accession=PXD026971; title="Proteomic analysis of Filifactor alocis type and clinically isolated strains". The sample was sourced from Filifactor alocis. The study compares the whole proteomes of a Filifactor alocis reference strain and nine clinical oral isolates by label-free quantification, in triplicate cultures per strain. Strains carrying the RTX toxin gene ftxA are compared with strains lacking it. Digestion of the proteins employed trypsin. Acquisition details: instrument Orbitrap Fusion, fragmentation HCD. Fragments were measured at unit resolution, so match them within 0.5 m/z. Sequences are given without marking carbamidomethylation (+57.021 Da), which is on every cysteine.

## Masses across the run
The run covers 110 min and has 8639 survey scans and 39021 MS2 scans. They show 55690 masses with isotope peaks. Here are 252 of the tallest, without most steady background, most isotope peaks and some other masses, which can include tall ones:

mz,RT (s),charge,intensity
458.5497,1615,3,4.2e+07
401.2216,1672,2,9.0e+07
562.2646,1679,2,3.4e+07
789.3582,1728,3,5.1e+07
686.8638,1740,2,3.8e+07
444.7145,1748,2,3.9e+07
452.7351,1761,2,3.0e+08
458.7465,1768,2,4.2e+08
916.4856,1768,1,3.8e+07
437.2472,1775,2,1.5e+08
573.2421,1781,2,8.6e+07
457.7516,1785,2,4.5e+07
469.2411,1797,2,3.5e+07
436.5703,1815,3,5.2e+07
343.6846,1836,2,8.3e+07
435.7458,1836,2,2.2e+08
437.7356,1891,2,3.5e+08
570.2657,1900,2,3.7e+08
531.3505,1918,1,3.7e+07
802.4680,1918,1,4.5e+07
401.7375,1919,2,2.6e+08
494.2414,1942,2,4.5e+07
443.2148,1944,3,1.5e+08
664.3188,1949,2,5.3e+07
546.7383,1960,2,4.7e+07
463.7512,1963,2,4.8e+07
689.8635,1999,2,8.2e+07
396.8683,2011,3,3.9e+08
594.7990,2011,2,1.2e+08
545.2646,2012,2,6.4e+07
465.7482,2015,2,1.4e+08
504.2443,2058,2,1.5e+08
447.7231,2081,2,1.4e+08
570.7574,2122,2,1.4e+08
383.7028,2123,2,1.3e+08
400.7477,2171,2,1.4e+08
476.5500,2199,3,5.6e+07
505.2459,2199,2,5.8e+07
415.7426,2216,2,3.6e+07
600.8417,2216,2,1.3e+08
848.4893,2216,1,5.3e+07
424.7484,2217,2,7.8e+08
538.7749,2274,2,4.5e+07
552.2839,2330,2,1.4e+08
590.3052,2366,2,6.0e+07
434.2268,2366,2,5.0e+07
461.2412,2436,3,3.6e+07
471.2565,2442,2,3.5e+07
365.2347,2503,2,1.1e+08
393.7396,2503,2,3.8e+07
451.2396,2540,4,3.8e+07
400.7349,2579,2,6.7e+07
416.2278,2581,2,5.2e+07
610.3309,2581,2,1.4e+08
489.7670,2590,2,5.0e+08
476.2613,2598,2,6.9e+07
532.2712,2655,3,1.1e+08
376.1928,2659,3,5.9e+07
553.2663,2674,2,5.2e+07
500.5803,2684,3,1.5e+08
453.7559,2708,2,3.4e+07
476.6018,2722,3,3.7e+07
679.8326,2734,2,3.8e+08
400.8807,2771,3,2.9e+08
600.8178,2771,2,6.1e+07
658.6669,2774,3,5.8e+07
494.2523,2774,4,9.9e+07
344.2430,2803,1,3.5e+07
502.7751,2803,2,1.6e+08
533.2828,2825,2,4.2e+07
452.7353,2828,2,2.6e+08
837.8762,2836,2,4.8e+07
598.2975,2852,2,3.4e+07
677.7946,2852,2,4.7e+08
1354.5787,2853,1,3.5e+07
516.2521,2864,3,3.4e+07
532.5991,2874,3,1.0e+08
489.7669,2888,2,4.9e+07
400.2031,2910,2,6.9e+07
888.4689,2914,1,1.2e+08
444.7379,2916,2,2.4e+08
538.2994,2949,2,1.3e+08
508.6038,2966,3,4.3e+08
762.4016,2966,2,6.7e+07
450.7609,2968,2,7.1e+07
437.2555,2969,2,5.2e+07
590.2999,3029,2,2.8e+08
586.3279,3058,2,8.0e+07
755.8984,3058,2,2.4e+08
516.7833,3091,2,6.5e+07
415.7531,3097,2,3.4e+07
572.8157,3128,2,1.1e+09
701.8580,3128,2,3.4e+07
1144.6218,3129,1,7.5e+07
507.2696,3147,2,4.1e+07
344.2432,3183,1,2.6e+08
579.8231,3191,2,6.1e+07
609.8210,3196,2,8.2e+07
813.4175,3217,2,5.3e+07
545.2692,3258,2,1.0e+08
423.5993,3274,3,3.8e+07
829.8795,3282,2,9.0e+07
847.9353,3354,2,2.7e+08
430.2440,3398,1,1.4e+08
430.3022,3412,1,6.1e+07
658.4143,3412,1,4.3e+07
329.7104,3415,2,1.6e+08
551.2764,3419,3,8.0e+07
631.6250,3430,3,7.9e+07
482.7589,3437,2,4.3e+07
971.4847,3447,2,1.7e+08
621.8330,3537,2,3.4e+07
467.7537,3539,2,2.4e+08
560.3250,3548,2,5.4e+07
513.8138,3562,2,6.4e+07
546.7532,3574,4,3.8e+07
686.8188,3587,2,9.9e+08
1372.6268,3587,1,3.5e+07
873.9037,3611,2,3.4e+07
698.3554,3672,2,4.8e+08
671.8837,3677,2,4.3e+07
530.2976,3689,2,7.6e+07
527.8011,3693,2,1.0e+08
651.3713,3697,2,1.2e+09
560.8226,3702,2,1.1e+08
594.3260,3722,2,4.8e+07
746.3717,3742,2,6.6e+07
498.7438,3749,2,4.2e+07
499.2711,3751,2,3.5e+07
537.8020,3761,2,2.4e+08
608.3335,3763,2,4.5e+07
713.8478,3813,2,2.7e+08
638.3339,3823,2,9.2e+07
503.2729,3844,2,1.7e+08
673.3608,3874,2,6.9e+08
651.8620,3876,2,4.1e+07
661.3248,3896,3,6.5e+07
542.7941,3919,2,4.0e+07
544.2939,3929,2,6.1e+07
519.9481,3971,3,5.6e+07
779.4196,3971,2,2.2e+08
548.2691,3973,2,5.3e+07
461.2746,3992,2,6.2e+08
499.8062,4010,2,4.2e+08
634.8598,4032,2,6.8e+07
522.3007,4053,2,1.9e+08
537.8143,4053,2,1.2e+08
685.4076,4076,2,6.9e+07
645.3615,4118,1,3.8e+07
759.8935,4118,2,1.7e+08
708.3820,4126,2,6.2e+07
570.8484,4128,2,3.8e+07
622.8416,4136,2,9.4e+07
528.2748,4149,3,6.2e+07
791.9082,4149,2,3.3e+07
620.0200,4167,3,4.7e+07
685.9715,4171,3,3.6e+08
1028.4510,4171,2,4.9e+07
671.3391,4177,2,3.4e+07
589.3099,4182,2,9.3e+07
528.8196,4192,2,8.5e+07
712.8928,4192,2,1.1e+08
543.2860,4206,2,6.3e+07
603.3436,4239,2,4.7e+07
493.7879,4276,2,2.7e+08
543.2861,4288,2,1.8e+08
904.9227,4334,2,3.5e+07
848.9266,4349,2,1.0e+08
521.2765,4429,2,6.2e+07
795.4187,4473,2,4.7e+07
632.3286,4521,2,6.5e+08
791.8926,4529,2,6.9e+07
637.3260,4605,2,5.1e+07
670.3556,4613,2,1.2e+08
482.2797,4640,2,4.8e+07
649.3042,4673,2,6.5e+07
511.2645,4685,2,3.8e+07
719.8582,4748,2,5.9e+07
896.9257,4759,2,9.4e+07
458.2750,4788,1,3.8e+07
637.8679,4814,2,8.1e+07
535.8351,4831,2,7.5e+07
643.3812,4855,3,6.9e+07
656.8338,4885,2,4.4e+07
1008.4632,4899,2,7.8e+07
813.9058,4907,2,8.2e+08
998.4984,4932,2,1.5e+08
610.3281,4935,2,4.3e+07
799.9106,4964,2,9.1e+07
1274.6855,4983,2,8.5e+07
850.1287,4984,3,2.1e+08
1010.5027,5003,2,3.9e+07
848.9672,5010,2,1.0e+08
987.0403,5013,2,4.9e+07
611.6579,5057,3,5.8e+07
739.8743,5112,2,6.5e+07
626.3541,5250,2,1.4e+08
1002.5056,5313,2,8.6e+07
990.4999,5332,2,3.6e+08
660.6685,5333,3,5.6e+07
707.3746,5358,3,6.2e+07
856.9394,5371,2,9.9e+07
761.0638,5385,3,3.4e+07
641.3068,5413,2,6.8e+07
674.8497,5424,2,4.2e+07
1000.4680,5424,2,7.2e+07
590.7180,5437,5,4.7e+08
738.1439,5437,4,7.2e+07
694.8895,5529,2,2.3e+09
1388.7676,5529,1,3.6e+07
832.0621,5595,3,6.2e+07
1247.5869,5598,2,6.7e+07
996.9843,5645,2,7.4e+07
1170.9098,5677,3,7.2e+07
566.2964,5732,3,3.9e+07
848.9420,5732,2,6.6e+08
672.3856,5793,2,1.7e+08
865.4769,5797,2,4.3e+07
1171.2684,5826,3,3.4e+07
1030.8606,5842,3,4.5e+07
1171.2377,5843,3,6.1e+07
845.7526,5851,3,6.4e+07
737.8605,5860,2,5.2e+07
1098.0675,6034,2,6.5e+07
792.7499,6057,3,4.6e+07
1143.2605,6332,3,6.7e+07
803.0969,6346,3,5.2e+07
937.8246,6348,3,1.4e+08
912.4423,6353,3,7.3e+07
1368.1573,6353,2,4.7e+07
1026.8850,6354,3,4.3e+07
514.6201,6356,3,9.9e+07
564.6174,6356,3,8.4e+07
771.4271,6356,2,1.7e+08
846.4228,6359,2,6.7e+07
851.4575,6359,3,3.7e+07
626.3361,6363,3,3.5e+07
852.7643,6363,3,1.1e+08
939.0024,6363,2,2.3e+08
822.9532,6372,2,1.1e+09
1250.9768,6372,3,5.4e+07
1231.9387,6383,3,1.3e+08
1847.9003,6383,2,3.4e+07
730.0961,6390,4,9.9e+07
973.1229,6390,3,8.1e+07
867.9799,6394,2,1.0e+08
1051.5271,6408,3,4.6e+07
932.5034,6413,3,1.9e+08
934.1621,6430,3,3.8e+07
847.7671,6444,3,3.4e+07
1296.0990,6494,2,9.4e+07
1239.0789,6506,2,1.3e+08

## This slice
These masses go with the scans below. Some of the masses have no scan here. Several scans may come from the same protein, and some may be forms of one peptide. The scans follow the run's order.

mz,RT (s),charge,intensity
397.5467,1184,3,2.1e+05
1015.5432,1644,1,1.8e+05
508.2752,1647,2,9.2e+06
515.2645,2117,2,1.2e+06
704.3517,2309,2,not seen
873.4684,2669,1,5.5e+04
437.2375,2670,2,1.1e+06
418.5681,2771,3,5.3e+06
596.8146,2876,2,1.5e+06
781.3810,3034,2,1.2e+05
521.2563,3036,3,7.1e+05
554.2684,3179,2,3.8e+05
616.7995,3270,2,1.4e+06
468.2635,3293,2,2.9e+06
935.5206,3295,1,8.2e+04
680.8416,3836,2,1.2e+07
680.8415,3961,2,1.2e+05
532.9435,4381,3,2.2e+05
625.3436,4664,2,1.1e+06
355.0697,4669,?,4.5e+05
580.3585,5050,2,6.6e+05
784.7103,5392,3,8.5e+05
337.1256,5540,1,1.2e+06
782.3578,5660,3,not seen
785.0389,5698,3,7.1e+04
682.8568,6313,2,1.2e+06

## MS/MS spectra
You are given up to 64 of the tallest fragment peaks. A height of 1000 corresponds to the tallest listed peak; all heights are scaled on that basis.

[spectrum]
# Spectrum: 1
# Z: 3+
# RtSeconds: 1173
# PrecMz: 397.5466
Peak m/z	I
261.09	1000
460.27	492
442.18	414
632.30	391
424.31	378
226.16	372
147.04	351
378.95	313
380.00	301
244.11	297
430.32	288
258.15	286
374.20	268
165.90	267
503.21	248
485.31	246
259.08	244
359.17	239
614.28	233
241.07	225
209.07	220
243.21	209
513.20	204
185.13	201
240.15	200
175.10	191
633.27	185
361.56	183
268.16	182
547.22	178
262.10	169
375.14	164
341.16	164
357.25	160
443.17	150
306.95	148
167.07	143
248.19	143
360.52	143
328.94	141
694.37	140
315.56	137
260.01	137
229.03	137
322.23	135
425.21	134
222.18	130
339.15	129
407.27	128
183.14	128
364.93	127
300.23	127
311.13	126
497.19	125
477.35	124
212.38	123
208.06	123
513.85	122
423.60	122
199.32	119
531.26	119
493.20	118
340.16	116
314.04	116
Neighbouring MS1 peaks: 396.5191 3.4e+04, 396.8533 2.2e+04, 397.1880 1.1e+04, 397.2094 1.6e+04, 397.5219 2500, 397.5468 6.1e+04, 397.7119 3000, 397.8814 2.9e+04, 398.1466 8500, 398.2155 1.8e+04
What each peak is: no ion series assigned
Interpretation: no reliable match

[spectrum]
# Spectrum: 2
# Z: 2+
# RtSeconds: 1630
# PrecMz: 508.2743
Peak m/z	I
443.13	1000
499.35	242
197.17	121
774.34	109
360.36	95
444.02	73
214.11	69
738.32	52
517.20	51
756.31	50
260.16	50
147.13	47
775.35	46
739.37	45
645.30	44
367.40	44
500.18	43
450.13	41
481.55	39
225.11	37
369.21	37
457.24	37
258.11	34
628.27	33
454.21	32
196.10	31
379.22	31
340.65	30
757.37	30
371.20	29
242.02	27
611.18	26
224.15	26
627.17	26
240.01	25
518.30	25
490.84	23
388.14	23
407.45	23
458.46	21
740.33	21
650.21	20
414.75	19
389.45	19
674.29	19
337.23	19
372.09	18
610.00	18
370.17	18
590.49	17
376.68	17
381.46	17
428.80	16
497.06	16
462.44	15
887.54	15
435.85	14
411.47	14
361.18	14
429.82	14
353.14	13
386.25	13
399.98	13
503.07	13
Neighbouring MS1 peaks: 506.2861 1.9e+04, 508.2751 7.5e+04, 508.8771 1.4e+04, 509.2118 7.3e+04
What each peak is: y1 147.13 | a2 214.11 | b2-H2O 224.15 | b2-NH3 225.11 | b2 242.02 | y2 260.16 | y3 388.14 | y4 517.20 | b5-NH3 611.18 | y5 645.30 | b6-H2O 738.32 | y6 774.34 | y6 13C 775.35
Interpretation: QIEQEQLK
Match probability: 99%
Competing matches: none
Protein: Large ribosomal subunit protein bL19 (rplS, D6GTW1)

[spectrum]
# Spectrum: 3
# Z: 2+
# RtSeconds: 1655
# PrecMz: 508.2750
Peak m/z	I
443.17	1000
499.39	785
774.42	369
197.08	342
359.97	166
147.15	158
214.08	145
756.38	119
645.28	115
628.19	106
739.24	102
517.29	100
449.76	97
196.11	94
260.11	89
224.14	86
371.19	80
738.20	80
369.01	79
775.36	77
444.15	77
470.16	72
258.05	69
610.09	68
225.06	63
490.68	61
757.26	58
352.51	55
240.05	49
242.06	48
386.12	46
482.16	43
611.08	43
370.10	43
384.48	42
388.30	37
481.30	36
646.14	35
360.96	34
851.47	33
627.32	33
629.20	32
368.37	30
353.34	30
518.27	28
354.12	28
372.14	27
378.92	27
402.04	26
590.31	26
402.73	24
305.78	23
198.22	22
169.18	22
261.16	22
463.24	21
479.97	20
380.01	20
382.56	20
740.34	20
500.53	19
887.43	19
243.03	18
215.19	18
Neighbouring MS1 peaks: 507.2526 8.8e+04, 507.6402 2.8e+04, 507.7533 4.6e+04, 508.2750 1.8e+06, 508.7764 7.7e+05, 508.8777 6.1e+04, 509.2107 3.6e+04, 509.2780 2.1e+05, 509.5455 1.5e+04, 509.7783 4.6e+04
Same precursor as scan 2 and at about the same time. The peaks in common include scan 2's b2, y1, y2, y3, y4, y5 and y6.
What each peak is: y1 147.15 | a2 214.08 | b2-H2O 224.14 | b2 242.06 | y2 260.11 | b3 371.19 | b3 13C 372.14 | y3 388.30 | b4-H2O 481.30 | b4-NH3 482.16 | precursor-H2O^2+ 499.39 | y4 517.29 | y4 13C 518.27 | y5-H2O 627.32 | b5 628.19 | b5 13C 629.20 | y5 645.28 | y5 13C 646.14 | b6-NH3 739.24 | b6-NH3 13C 740.34 | b6 756.38 | b6 13C 757.26 | y6 774.42 | y6 13C 775.36 | b7-H2O 851.47 | y7 887.43
Interpretation: QIEQEQLK
Match probability: 99%
Competing matches: none
Protein: Large ribosomal subunit protein bL19 (rplS, D6GTW1)

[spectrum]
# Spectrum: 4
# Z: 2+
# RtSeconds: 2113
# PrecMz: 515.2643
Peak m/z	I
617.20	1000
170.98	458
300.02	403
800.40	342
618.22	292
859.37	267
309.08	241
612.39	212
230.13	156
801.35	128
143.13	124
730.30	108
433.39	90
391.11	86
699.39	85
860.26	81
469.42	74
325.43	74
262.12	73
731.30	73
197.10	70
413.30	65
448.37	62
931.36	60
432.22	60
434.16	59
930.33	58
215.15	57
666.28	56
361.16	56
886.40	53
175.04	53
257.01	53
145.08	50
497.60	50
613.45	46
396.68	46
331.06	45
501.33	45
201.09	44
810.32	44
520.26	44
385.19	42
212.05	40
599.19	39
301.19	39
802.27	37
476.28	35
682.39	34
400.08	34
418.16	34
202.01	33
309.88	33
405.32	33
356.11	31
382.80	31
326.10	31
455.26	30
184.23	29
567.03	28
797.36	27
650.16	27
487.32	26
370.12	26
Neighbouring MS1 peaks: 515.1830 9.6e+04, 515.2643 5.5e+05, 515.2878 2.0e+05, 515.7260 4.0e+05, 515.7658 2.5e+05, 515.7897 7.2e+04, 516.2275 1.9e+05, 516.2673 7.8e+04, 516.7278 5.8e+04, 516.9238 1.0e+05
What each peak is: a2 143.13 | b2 170.98 | y1 175.04 | y2 262.12 | b3 300.02 | y5^2+ 309.08 | a4 385.19 | y3 391.11 | b4 413.30 | y4 520.26 | y5-H2O 599.19 | y5 617.20 | y5 13C 618.22 | y6 730.30 | y7 859.37 | y7 13C 860.26 | y8 930.33
Interpretation: VAEIPEESR
Match probability: 99%
Competing matches: none
Protein: ABC transporter, substrate-binding protein (HMPREF0389_00894, D6GQB9)

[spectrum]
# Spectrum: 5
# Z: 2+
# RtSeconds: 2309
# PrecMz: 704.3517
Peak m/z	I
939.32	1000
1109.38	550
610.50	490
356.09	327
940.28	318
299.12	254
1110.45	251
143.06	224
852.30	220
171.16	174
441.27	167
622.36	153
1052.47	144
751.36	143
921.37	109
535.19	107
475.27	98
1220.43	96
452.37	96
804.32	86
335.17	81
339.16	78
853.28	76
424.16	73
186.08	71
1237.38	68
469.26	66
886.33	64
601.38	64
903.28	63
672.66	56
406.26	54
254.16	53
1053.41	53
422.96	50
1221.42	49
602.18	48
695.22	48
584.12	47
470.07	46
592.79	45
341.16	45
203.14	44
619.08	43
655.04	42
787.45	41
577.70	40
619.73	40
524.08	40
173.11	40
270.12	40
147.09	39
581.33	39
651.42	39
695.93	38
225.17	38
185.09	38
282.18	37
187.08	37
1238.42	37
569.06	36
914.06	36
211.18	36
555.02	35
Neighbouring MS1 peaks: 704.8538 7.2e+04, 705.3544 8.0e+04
What each peak is: a2 143.06 | y1 147.09 | b2 171.16 | b3-NH3 282.18 | b3 299.12 | y3 335.17 | b4-NH3 339.16 | b4 356.09 | y4 406.26 | a5 441.27 | b5-NH3 452.37 | b5 469.26 | y5 535.19 | y12-H2O^2+ 610.50 | y6 622.36 | y7 751.36 | y8 852.30 | y8 13C 853.28 | y9-H2O 921.37 | y9 939.32 | y9 13C 940.28 | y10 1052.47 | y10 13C 1053.41 | y11 1109.38 | y11 13C 1110.45 | y12-NH3 1220.43 | y12-NH3 13C 1221.42
Interpretation: GIQGISTESEASTK
Match probability: 99%
Competing matches: none
Protein: ABC transporter, substrate-binding protein (HMPREF0389_00894, D6GQB9)

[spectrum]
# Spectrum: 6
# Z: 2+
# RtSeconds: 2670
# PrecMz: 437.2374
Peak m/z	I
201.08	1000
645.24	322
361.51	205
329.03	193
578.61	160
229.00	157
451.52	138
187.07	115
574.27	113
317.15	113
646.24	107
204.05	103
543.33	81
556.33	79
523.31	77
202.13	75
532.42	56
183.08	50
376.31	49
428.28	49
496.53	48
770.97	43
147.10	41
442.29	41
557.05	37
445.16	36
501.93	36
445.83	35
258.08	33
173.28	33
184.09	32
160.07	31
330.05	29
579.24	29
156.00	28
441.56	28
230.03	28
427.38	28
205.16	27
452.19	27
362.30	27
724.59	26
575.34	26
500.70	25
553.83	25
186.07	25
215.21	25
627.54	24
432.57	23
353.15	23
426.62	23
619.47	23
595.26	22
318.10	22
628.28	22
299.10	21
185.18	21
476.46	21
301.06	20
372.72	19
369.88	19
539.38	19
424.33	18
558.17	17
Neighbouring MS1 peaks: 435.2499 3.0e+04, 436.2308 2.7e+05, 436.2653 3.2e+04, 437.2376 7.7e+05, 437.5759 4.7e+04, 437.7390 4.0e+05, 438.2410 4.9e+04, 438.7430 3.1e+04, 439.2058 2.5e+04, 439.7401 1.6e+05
What each peak is: y1 147.10 | y2-H2O 186.07 | y2-NH3 187.07 | a2 201.08 | y2 204.05 | b2 229.00 | y3-H2O 299.10 | y3 317.15 | y4 445.16 | y5 574.27 | y5 13C 575.34 | y6-NH3 628.28 | y6 645.24 | y6 13C 646.24
Interpretation: DLAEQIGK
Match probability: 95%
Competing matches: none
Protein: ABC transporter, substrate-binding protein (HMPREF0389_00894, D6GQB9)

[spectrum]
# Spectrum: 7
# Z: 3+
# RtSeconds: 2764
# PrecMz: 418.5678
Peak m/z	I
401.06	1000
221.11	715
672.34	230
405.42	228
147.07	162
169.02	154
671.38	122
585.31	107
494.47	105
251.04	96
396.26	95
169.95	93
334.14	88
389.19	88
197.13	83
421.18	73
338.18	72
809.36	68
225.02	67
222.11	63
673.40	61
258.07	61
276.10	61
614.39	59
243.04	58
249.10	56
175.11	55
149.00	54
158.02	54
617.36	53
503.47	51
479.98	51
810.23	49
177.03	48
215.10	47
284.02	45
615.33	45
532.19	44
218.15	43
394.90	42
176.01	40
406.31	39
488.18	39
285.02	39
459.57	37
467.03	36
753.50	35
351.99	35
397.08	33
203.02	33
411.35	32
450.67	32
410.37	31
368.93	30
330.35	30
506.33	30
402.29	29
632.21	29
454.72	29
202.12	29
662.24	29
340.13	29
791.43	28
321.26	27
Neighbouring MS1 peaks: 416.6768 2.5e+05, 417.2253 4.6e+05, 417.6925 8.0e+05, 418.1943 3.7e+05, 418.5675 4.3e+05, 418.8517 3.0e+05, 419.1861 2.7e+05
What each peak is: y1 147.07 | a2 221.11 | b2 249.10 | y2-H2O 258.07 | y2 276.10 | y3 389.19 | y7-H2O^2+ 396.26 | y7^2+ 405.42 | y8^2+ 454.72 | y4 488.18 | y9-H2O^2+ 494.47 | y5 585.31 | y6 672.34 | y6 13C 673.40 | y7 809.36
Interpretation: TFPVHSPVIEK
Match probability: 99%
Competing matches: none
Protein: Large ribosomal subunit protein bL19 (rplS, D6GTW1)

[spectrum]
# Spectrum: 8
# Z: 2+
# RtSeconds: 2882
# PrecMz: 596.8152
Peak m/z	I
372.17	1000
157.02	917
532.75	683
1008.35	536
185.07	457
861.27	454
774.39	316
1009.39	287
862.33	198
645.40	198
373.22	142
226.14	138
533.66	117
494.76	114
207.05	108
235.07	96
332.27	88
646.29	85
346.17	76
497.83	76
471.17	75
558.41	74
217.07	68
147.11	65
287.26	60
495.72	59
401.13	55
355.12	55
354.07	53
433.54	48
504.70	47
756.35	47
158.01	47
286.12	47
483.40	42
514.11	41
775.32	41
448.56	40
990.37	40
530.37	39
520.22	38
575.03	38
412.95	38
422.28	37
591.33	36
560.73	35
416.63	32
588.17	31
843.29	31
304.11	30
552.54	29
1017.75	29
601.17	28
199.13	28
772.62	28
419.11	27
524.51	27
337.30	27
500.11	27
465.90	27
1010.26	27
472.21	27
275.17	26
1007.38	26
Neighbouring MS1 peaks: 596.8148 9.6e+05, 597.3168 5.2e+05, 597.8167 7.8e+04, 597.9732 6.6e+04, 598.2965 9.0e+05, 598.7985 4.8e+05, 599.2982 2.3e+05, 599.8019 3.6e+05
What each peak is: y1 147.11 | a2 157.02 | b2 185.07 | y2 275.17 | a3 304.11 | b3 332.27 | y3-NH3 355.12 | y3 372.17 | y3 13C 373.22 | b4-H2O 401.13 | b4 419.11 | y4 471.17 | y4 13C 472.21 | b5-H2O 530.37 | y5 558.41 | y6 645.40 | y6 13C 646.29 | y7-H2O 756.35 | y7 774.39 | y7 13C 775.32 | y8 861.27 | y8 13C 862.33 | y9-H2O 990.37 | y9 1008.35 | y9 13C 1009.39
Interpretation: AIFSESSVPQK
Match probability: 99%
Competing matches: none
Protein: ABC transporter, substrate-binding protein (HMPREF0389_00894, D6GQB9)

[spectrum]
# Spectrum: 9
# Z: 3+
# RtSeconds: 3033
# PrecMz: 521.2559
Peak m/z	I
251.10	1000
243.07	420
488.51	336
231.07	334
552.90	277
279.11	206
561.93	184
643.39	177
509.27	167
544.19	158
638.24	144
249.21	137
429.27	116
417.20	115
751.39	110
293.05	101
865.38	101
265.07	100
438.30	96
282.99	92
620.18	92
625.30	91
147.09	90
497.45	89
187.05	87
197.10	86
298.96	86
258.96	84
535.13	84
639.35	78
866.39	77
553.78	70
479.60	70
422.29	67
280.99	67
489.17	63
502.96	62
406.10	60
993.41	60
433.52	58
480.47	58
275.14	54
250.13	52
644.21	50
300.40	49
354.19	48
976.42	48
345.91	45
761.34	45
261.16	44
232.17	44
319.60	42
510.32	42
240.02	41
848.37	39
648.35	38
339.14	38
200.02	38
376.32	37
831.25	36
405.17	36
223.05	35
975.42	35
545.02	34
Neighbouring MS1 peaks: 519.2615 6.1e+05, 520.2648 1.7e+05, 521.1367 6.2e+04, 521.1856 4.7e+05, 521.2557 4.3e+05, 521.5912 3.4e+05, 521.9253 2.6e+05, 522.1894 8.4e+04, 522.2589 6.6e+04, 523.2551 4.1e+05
What each peak is: y1 147.09 | y6^3+ 251.10 | y2 275.14 | y5^2+ 319.60 | y6^2+ 376.32 | b6^2+ 406.10 | y10^3+ 429.27 | y3 438.30 | y8-H2O^2+ 488.51 | y8^2+ 497.45 | y4 509.27 | y4 13C 510.32 | y9-H2O^2+ 552.90 | y9^2+ 561.93 | y5 638.24 | y5 13C 639.35 | y10^2+ 643.39 | y6 751.39 | y7-NH3 848.37 | y7 865.38 | y8 993.41
Interpretation: EFYEQNLEAYKK
Match probability: 99%
Competing matches: none
Protein: ABC transporter, substrate-binding protein (HMPREF0389_00894, D6GQB9)

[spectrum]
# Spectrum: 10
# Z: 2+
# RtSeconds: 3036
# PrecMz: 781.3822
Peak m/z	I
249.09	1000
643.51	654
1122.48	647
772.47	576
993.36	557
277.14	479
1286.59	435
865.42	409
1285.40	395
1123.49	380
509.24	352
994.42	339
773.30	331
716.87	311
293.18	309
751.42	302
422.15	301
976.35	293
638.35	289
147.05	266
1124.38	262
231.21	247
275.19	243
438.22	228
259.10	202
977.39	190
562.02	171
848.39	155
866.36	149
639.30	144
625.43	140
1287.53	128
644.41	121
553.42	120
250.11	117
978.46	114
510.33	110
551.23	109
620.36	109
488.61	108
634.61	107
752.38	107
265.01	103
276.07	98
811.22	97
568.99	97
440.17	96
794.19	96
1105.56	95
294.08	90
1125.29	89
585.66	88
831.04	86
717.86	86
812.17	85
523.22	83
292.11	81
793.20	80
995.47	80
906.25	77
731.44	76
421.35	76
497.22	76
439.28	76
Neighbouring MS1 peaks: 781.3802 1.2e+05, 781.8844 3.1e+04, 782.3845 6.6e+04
The same neutral mass as scan 9, in a different charge state and at about the same time. Shared peaks include scan 9's y4, y5, y6, y7, y8, y8^2+, y9^2+ and y10^2+.
What each peak is: y1 147.05 | a2 249.09 | b2-H2O 259.10 | y2 275.19 | b2 277.14 | y3-NH3 421.35 | b3-H2O 422.15 | y3 438.22 | y3 13C 439.28 | b3 440.17 | y8^2+ 497.22 | y4 509.24 | y4 13C 510.33 | b4-H2O 551.23 | y9^2+ 562.02 | y5-H2O 620.36 | y5 638.35 | y5 13C 639.30 | y10^2+ 643.51 | y11^2+ 716.87 | y6 751.42 | y6 13C 752.38 | precursor-H2O^2+ 772.47 | b6-H2O 793.20 | b6-NH3 794.19 | b6 811.22 | y7-NH3 848.39 | y7 865.42 | y7 13C 866.36 | b7-H2O 906.25 | y8 993.36 | y8 13C 994.42 | y9 1122.48 | y9 13C 1123.49 | y10 1285.40 | b10 1287.53
Interpretation: EFYEQNLEAYKK
Match probability: 99%
Competing matches: none
Protein: ABC transporter, substrate-binding protein (HMPREF0389_00894, D6GQB9)

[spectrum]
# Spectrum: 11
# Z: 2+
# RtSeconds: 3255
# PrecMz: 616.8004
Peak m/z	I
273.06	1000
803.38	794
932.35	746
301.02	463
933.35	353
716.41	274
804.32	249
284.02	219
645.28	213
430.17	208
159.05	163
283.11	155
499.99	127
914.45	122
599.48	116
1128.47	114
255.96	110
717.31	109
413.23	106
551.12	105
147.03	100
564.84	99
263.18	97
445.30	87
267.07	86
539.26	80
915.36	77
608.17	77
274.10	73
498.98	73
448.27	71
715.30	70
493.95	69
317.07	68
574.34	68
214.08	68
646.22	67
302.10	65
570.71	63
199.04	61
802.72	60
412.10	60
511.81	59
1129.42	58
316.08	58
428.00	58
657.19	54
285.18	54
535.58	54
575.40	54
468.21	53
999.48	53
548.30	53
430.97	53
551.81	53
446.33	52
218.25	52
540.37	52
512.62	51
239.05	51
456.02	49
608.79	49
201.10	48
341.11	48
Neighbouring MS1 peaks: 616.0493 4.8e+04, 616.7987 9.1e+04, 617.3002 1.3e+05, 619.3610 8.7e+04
What each peak is: y1 147.03 | immonium W 159.05 | y2-NH3 201.10 | y2 218.25 | a2 273.06 | b2-H2O 283.11 | b2-NH3 284.02 | b2 301.02 | y3 317.07 | b3-H2O 412.10 | b3-NH3 413.23 | b3 430.17 | b3 13C 430.97 | y4 445.30 | b4-NH3 499.99 | y5 574.34 | y6 645.28 | y6 13C 646.22 | y7 716.41 | y7 13C 717.31 | y8 803.38 | y8 13C 804.32 | y9-H2O 914.45 | y9 932.35 | y9 13C 933.35
Interpretation: NWESAAEQVAK
Match probability: 99%
Competing matches: none
Protein: ABC transporter, substrate-binding protein (HMPREF0389_00894, D6GQB9)

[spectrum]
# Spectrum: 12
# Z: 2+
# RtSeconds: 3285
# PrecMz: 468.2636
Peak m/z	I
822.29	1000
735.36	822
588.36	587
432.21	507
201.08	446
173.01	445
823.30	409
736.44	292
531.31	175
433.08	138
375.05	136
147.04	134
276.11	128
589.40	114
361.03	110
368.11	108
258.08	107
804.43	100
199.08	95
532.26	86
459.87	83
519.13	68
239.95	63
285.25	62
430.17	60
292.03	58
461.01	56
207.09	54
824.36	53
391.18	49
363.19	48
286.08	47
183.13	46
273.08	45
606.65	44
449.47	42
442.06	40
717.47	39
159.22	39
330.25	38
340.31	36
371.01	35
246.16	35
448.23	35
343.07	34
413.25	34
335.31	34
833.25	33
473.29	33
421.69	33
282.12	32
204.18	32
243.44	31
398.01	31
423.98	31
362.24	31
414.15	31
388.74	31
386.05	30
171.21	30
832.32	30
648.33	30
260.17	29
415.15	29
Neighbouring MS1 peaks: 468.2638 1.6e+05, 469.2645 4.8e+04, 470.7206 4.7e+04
What each peak is: y1 147.04 | a2 173.01 | b2-H2O 183.13 | b2 201.08 | y2-H2O 258.08 | y2 276.11 | y7^2+ 368.11 | y3 375.05 | y4 432.21 | y4 13C 433.08 | y5 531.31 | y6 588.36 | y6 13C 589.40 | y7 735.36 | y7 13C 736.44 | y8-H2O 804.43 | y8 822.29 | y8 13C 823.30
Interpretation: ISFGVGVEK
Match probability: 99%
Competing matches: none
Protein: Large ribosomal subunit protein bL19 (rplS, D6GTW1)

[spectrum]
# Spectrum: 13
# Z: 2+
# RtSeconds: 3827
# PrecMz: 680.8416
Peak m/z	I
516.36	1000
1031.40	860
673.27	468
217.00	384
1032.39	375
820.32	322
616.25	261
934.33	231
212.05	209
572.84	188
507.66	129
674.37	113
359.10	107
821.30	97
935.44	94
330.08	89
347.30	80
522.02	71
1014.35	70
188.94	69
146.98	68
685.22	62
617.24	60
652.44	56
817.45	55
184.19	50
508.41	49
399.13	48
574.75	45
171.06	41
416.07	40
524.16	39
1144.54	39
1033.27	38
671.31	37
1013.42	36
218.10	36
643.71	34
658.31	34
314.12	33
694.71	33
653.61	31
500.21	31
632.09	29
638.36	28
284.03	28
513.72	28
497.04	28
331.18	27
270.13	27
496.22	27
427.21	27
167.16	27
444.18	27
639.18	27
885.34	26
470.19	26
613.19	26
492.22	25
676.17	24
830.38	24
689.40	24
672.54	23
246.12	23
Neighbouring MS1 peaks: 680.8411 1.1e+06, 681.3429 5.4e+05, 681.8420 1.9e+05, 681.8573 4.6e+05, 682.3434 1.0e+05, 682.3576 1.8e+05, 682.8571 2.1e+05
What each peak is: y1 146.98 | a2 188.94 | b2 217.00 | y2 246.12 | b3 330.08 | a4 399.13 | b4 427.21 | y4-H2O 444.18 | y10^2+ 516.36 | b5-NH3 524.16 | y11^2+ 572.84 | y6 616.25 | y6 13C 617.24 | b6-NH3 671.31 | y7 673.27 | y7 13C 674.37 | y8 820.32 | y8 13C 821.30 | y9 934.33 | y9 13C 935.44 | y10-H2O 1013.42 | b10 1014.35 | y10 1031.40 | y10 13C 1032.39 | y11 1144.54
Interpretation: TDLPNFGPGDTVK
Match probability: 99%
Competing matches: none
Protein: Large ribosomal subunit protein bL19 (rplS, D6GTW1)

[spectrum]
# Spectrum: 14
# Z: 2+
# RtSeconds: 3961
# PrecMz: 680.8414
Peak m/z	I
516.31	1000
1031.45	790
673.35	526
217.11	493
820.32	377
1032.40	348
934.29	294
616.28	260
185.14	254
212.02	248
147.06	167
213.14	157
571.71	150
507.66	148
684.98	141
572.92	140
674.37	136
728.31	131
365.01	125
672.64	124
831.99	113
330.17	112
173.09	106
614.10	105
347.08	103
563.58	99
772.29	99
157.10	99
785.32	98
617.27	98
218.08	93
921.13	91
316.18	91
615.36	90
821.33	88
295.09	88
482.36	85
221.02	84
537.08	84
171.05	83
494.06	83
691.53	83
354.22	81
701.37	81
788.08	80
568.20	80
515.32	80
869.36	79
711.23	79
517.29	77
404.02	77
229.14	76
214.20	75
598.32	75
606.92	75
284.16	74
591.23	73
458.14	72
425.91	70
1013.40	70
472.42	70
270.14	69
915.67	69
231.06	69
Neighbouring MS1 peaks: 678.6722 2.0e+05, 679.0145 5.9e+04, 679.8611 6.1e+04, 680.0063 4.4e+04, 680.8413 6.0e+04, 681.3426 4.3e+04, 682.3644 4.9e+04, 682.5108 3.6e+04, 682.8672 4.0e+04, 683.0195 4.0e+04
The same precursor as scan 13, but 2 min later. The peaks in common include that scan's b3, y1, y6, y7, y8, y9, y10 and y10^2+.
What each peak is: y1 147.06 | b2 217.11 | y2-NH3 229.14 | b3 330.17 | y3 347.08 | y10^2+ 516.31 | y6-H2O 598.32 | y6 616.28 | y6 13C 617.27 | y7 673.35 | y7 13C 674.37 | b7-NH3 728.31 | y8 820.32 | y8 13C 821.33 | y9 934.29 | y10-H2O 1013.40 | y10 1031.45 | y10 13C 1032.40
Interpretation: TDLPNFGPGDTVK
Match probability: 99%
Competing matches: none
Protein: Large ribosomal subunit protein bL19 (rplS, D6GTW1)

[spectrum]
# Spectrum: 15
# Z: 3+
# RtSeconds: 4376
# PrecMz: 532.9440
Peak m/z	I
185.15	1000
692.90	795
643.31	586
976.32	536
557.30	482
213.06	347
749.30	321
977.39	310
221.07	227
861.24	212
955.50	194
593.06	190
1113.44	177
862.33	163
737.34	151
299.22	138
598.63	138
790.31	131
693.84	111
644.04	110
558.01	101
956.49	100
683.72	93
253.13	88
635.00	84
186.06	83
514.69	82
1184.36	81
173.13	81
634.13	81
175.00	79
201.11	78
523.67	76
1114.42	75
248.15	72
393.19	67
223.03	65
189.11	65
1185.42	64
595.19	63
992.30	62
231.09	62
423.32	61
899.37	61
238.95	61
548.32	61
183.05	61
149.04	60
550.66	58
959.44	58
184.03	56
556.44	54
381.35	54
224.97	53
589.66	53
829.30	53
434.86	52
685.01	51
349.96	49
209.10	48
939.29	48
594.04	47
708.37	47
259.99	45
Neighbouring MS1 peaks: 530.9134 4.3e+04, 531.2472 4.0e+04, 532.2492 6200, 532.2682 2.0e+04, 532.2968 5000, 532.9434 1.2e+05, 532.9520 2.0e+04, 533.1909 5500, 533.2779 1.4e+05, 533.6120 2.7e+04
What each peak is: y1 175.00 | a2 185.15 | b2 213.06 | y3 393.19 | y9-H2O^2+ 548.32 | y9^2+ 557.30 | y10^2+ 593.06 | y11-H2O^2+ 634.13 | y5 or y11^2+ 643.31 | y12-H2O^2+ 683.72 | y12^2+ 692.90 | y13^2+ 749.30 | y6 790.31 | y7 861.24 | y8 976.32 | y8 13C 977.39 | y9 1113.44 | y9 13C 1114.42 | y10 1184.36 | y10 13C 1185.42
Interpretation: VLVTAHDAFSYFAR
Match probability: 99%
Competing matches: none
Protein: ABC transporter, substrate-binding protein (HMPREF0389_00894, D6GQB9)

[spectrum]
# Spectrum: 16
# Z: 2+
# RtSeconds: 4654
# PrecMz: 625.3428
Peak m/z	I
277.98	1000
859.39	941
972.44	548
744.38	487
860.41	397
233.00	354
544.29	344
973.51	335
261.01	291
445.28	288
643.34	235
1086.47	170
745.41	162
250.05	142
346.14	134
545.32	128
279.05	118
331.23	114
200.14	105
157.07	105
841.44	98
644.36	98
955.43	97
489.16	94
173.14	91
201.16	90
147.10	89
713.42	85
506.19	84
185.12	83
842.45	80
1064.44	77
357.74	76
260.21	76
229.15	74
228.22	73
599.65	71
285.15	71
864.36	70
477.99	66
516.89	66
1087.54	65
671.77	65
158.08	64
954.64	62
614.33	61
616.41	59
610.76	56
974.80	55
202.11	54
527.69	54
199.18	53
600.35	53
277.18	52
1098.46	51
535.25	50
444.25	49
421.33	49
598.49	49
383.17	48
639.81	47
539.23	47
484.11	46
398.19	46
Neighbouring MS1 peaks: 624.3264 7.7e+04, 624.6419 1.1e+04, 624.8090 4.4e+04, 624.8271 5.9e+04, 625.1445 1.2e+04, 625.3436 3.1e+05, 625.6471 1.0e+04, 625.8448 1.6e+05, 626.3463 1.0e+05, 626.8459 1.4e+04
What each peak is: y1 147.10 | a2 250.05 | y2 260.21 | b2-NH3 261.01 | b2 277.98 | y3 331.23 | y4 445.28 | b4-NH3 489.16 | b4 506.19 | y5 544.29 | y5 13C 545.32 | precursor-H2O^2+ 616.41 | y6 643.34 | y6 13C 644.36 | y7 744.38 | y7 13C 745.41 | y8-H2O 841.44 | y8 859.39 | y8 13C 860.41 | y9-H2O 954.64 | y9-NH3 955.43 | y9 972.44 | y9 13C 973.51 | y10 or b10-NH3 1086.47
Interpretation: YNIDTVVNALK
Match probability: 99%
Competing matches: none
Protein: ABC transporter, substrate-binding protein (HMPREF0389_00894, D6GQB9)

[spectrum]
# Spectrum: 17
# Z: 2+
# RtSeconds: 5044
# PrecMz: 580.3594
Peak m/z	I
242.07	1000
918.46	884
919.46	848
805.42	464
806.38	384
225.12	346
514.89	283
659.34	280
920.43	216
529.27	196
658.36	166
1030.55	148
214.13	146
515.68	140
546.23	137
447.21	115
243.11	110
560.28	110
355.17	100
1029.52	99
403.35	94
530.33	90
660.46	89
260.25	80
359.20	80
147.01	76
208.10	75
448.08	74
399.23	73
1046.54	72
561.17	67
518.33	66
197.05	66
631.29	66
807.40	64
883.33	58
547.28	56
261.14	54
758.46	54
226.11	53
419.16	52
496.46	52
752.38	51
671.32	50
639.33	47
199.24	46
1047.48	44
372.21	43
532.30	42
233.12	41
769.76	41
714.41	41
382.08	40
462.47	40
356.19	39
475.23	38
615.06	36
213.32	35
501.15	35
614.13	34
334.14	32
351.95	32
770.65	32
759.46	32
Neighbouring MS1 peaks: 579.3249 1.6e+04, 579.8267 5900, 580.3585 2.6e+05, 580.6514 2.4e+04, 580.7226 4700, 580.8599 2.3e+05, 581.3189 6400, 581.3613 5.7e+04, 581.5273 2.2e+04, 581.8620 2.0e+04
What each peak is: y1 147.01 | a2 214.13 | b2-NH3 225.12 | b2 242.07 | y2 260.25 | b3 355.17 | y3 359.20 | y7^2+ 403.35 | y9-H2O^2+ 514.89 | y5 529.27 | y5 13C 530.33 | b5 631.29 | y6 658.36 | b6-NH3 671.32 | y7 805.42 | y8 918.46 | y9-NH3 1029.52 | y9 1046.54 | y9 13C 1047.48
Interpretation: IQIFEGLVIK
Match probability: 99%
Competing matches: none
Protein: Large ribosomal subunit protein bL19 (rplS, D6GTW1)

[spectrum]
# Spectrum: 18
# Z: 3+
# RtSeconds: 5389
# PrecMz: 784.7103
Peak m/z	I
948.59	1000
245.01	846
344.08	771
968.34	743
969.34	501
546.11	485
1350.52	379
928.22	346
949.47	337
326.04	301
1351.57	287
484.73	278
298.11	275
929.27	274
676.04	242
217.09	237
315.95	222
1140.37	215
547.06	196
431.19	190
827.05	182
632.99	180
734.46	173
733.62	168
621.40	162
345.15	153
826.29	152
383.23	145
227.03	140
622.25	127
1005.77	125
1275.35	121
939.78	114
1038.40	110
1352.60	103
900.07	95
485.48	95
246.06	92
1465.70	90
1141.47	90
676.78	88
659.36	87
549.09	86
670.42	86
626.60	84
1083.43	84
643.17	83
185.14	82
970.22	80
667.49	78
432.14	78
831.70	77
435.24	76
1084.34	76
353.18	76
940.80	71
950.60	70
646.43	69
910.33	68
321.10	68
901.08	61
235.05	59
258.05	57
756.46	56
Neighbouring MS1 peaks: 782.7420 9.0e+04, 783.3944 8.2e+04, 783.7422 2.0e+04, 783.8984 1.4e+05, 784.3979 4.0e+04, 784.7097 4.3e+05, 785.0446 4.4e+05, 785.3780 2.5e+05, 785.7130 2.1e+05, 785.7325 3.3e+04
What each peak is: a2 or y2-NH3 217.09 | b2-H2O 227.03 | b2 245.01 | a3 315.95 | y3 321.10 | b3-H2O 326.04 | b3 344.08 | y4 435.24 | y8^2+ 484.73 | y5 621.40 | y18^3+ 670.42 | y12^2+ 676.04 | y13^2+ 733.62 | y6 734.46 | y15^2+ 826.29 | y16^2+ 900.07 | y17^2+ 948.59 | y8 968.34 | y8 13C 969.34 | y9 1083.43 | y10 1140.37 | y10 13C 1141.47 | y12 1350.52 | y12 13C 1351.57 | y13 1465.70
Interpretation: EDVLPFADDPIGDPHIWNSSK
Match probability: 99%
Competing matches: none
Protein: ABC transporter, substrate-binding protein (HMPREF0389_00894, D6GQB9)

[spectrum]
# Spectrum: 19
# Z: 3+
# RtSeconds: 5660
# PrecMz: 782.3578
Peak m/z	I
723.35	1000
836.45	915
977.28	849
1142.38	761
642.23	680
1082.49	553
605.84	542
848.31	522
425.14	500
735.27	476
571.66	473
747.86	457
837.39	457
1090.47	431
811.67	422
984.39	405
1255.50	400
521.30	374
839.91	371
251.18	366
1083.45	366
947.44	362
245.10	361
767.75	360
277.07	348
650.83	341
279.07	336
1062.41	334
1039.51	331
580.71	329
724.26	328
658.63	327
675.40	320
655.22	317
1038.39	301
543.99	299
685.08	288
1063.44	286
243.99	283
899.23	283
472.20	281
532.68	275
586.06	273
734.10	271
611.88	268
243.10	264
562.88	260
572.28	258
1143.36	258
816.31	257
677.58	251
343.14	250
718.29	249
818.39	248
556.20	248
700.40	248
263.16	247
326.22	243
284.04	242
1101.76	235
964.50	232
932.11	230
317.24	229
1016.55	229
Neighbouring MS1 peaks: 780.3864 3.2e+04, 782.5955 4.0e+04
What each peak is: no ion series assigned
Interpretation: no reliable match

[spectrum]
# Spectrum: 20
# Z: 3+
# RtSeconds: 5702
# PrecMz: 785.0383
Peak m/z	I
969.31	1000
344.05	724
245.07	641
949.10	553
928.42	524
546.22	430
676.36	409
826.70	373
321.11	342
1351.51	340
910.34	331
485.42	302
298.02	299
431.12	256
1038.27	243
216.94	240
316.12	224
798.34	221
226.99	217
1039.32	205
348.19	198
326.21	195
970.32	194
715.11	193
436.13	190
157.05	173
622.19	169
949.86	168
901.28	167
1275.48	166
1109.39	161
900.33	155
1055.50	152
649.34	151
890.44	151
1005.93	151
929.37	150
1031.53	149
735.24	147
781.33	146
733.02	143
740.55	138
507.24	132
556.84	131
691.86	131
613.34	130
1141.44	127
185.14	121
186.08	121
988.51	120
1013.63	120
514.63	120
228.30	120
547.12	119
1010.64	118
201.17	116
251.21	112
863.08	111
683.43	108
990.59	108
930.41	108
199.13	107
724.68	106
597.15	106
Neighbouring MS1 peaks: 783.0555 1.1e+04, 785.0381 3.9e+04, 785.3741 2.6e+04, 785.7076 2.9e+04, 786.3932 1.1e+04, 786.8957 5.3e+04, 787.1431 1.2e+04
Relative to scan 18, the neutral mass is about 0.98 Da heavier. Recurring here: scan 18's b2, b3, y3, y12^2+, y15^2+ and y16^2+.
What each peak is: b2-H2O 226.99 | b2 245.07 | a3 316.12 | y3 321.11 | b3 344.05 | y4 436.13 | y8^2+ 485.42 | y5 622.19 | y12^2+ 676.36 | y6 735.24 | y15^2+ 826.70 | y16^2+ 900.33 | y17^2+ 949.10 | y8 969.31 | y8 13C 970.32 | y18^2+ 1005.93 | y19^2+ 1055.50 | y10 1141.44 | y12 1351.51
Interpretation: EDVLPFADDPIGDPHIWN(deam)SSK
Match probability: 98%
Competing matches: none
Protein: ABC transporter, substrate-binding protein (HMPREF0389_00894, D6GQB9)

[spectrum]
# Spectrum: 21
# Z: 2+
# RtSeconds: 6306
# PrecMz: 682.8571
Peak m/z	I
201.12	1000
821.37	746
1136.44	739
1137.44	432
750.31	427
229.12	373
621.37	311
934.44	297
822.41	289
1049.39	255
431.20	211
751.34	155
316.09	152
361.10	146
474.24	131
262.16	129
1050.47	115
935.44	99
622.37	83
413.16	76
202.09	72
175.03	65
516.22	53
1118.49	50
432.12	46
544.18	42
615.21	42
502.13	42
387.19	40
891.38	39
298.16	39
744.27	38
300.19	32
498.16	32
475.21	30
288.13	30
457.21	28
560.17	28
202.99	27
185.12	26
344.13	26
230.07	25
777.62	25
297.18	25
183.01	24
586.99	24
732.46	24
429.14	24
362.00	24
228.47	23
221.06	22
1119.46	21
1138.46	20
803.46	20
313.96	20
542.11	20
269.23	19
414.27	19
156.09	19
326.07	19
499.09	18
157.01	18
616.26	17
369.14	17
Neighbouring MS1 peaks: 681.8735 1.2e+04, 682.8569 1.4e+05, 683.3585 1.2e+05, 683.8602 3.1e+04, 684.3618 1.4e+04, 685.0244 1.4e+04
What each peak is: y1 175.03 | a2 201.12 | b2 229.12 | y2 262.16 | a3 288.13 | b3-H2O 298.16 | b3 316.09 | y3-NH3 344.13 | y3 361.10 | y3 13C 362.00 | b4-H2O 413.16 | b4-H2O 13C 414.27 | b4 431.20 | b4 13C 432.12 | y4-NH3 457.21 | y4 474.24 | y4 13C 475.21 | a5 516.22 | b5 544.18 | b6 615.21 | b6 13C 616.26 | y5 621.37 | y5 13C 622.37 | y6-H2O 732.46 | b7 744.27 | y6 750.31 | y6 13C 751.34 | y7 821.37 | y7 13C 822.41 | b8 891.38 | y8 934.44 | y8 13C 935.44 | y9 1049.39 | y9 13C 1050.47 | y10-H2O 1118.49 | y10 1136.44 | y10 13C 1137.44
Interpretation: DISDLAEFIVSR
Match probability: 99%
Competing matches: none
Protein: ABC transporter, substrate-binding protein (HMPREF0389_00894, D6GQB9)

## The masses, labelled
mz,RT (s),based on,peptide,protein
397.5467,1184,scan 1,unassigned,-
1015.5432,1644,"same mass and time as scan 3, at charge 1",QIEQEQLK,rplS
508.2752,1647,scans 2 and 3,QIEQEQLK,rplS
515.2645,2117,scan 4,VAEIPEESR,"ABC transporter, substrate-binding protein (D6GQB9)"
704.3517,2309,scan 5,GIQGISTESEASTK,"ABC transporter, substrate-binding protein (D6GQB9)"
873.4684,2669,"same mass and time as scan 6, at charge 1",DLAEQIGK,"ABC transporter, substrate-binding protein (D6GQB9)"
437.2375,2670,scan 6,DLAEQIGK,"ABC transporter, substrate-binding protein (D6GQB9)"
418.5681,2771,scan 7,TFPVHSPVIEK,rplS
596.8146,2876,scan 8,AIFSESSVPQK,"ABC transporter, substrate-binding protein (D6GQB9)"
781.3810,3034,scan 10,EFYEQNLEAYKK,"ABC transporter, substrate-binding protein (D6GQB9)"
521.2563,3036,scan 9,EFYEQNLEAYKK,"ABC transporter, substrate-binding protein (D6GQB9)"
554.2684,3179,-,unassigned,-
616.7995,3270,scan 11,NWESAAEQVAK,"ABC transporter, substrate-binding protein (D6GQB9)"
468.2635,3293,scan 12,ISFGVGVEK,rplS
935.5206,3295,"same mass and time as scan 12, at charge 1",ISFGVGVEK,rplS
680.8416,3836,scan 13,TDLPNFGPGDTVK,rplS
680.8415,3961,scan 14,TDLPNFGPGDTVK,rplS
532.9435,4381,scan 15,VLVTAHDAFSYFAR,"ABC transporter, substrate-binding protein (D6GQB9)"
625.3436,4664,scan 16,YNIDTVVNALK,"ABC transporter, substrate-binding protein (D6GQB9)"
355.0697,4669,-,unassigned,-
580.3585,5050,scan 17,IQIFEGLVIK,rplS
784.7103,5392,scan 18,EDVLPFADDPIGDPHIWNSSK,"ABC transporter, substrate-binding protein (D6GQB9)"
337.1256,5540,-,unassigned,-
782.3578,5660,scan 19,unassigned,-
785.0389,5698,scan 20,EDVLPFADDPIGDPHIWN(deam)SSK,"ABC transporter, substrate-binding protein (D6GQB9)"
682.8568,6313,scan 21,DISDLAEFIVSR,"ABC transporter, substrate-binding protein (D6GQB9)"

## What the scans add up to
- Scans 2, 3, 7, 12, 13, 14 and 17: 5 peptides of Large ribosomal subunit protein bL19 (rplS, D6GTW1). These scans cover residues 6-26, 39-48 and 63-82 of its 115 residues.
- Scans 4, 5, 6, 8, 9, 10, 11, 15, 16, 18, 20 and 21: 10 peptides of ABC transporter, substrate-binding protein (HMPREF0389_00894, D6GQB9). These scans cover residues 52-59, 126-157, 168-179, 192-214, 222-247, 251-261 and 304-314 of its 314 residues.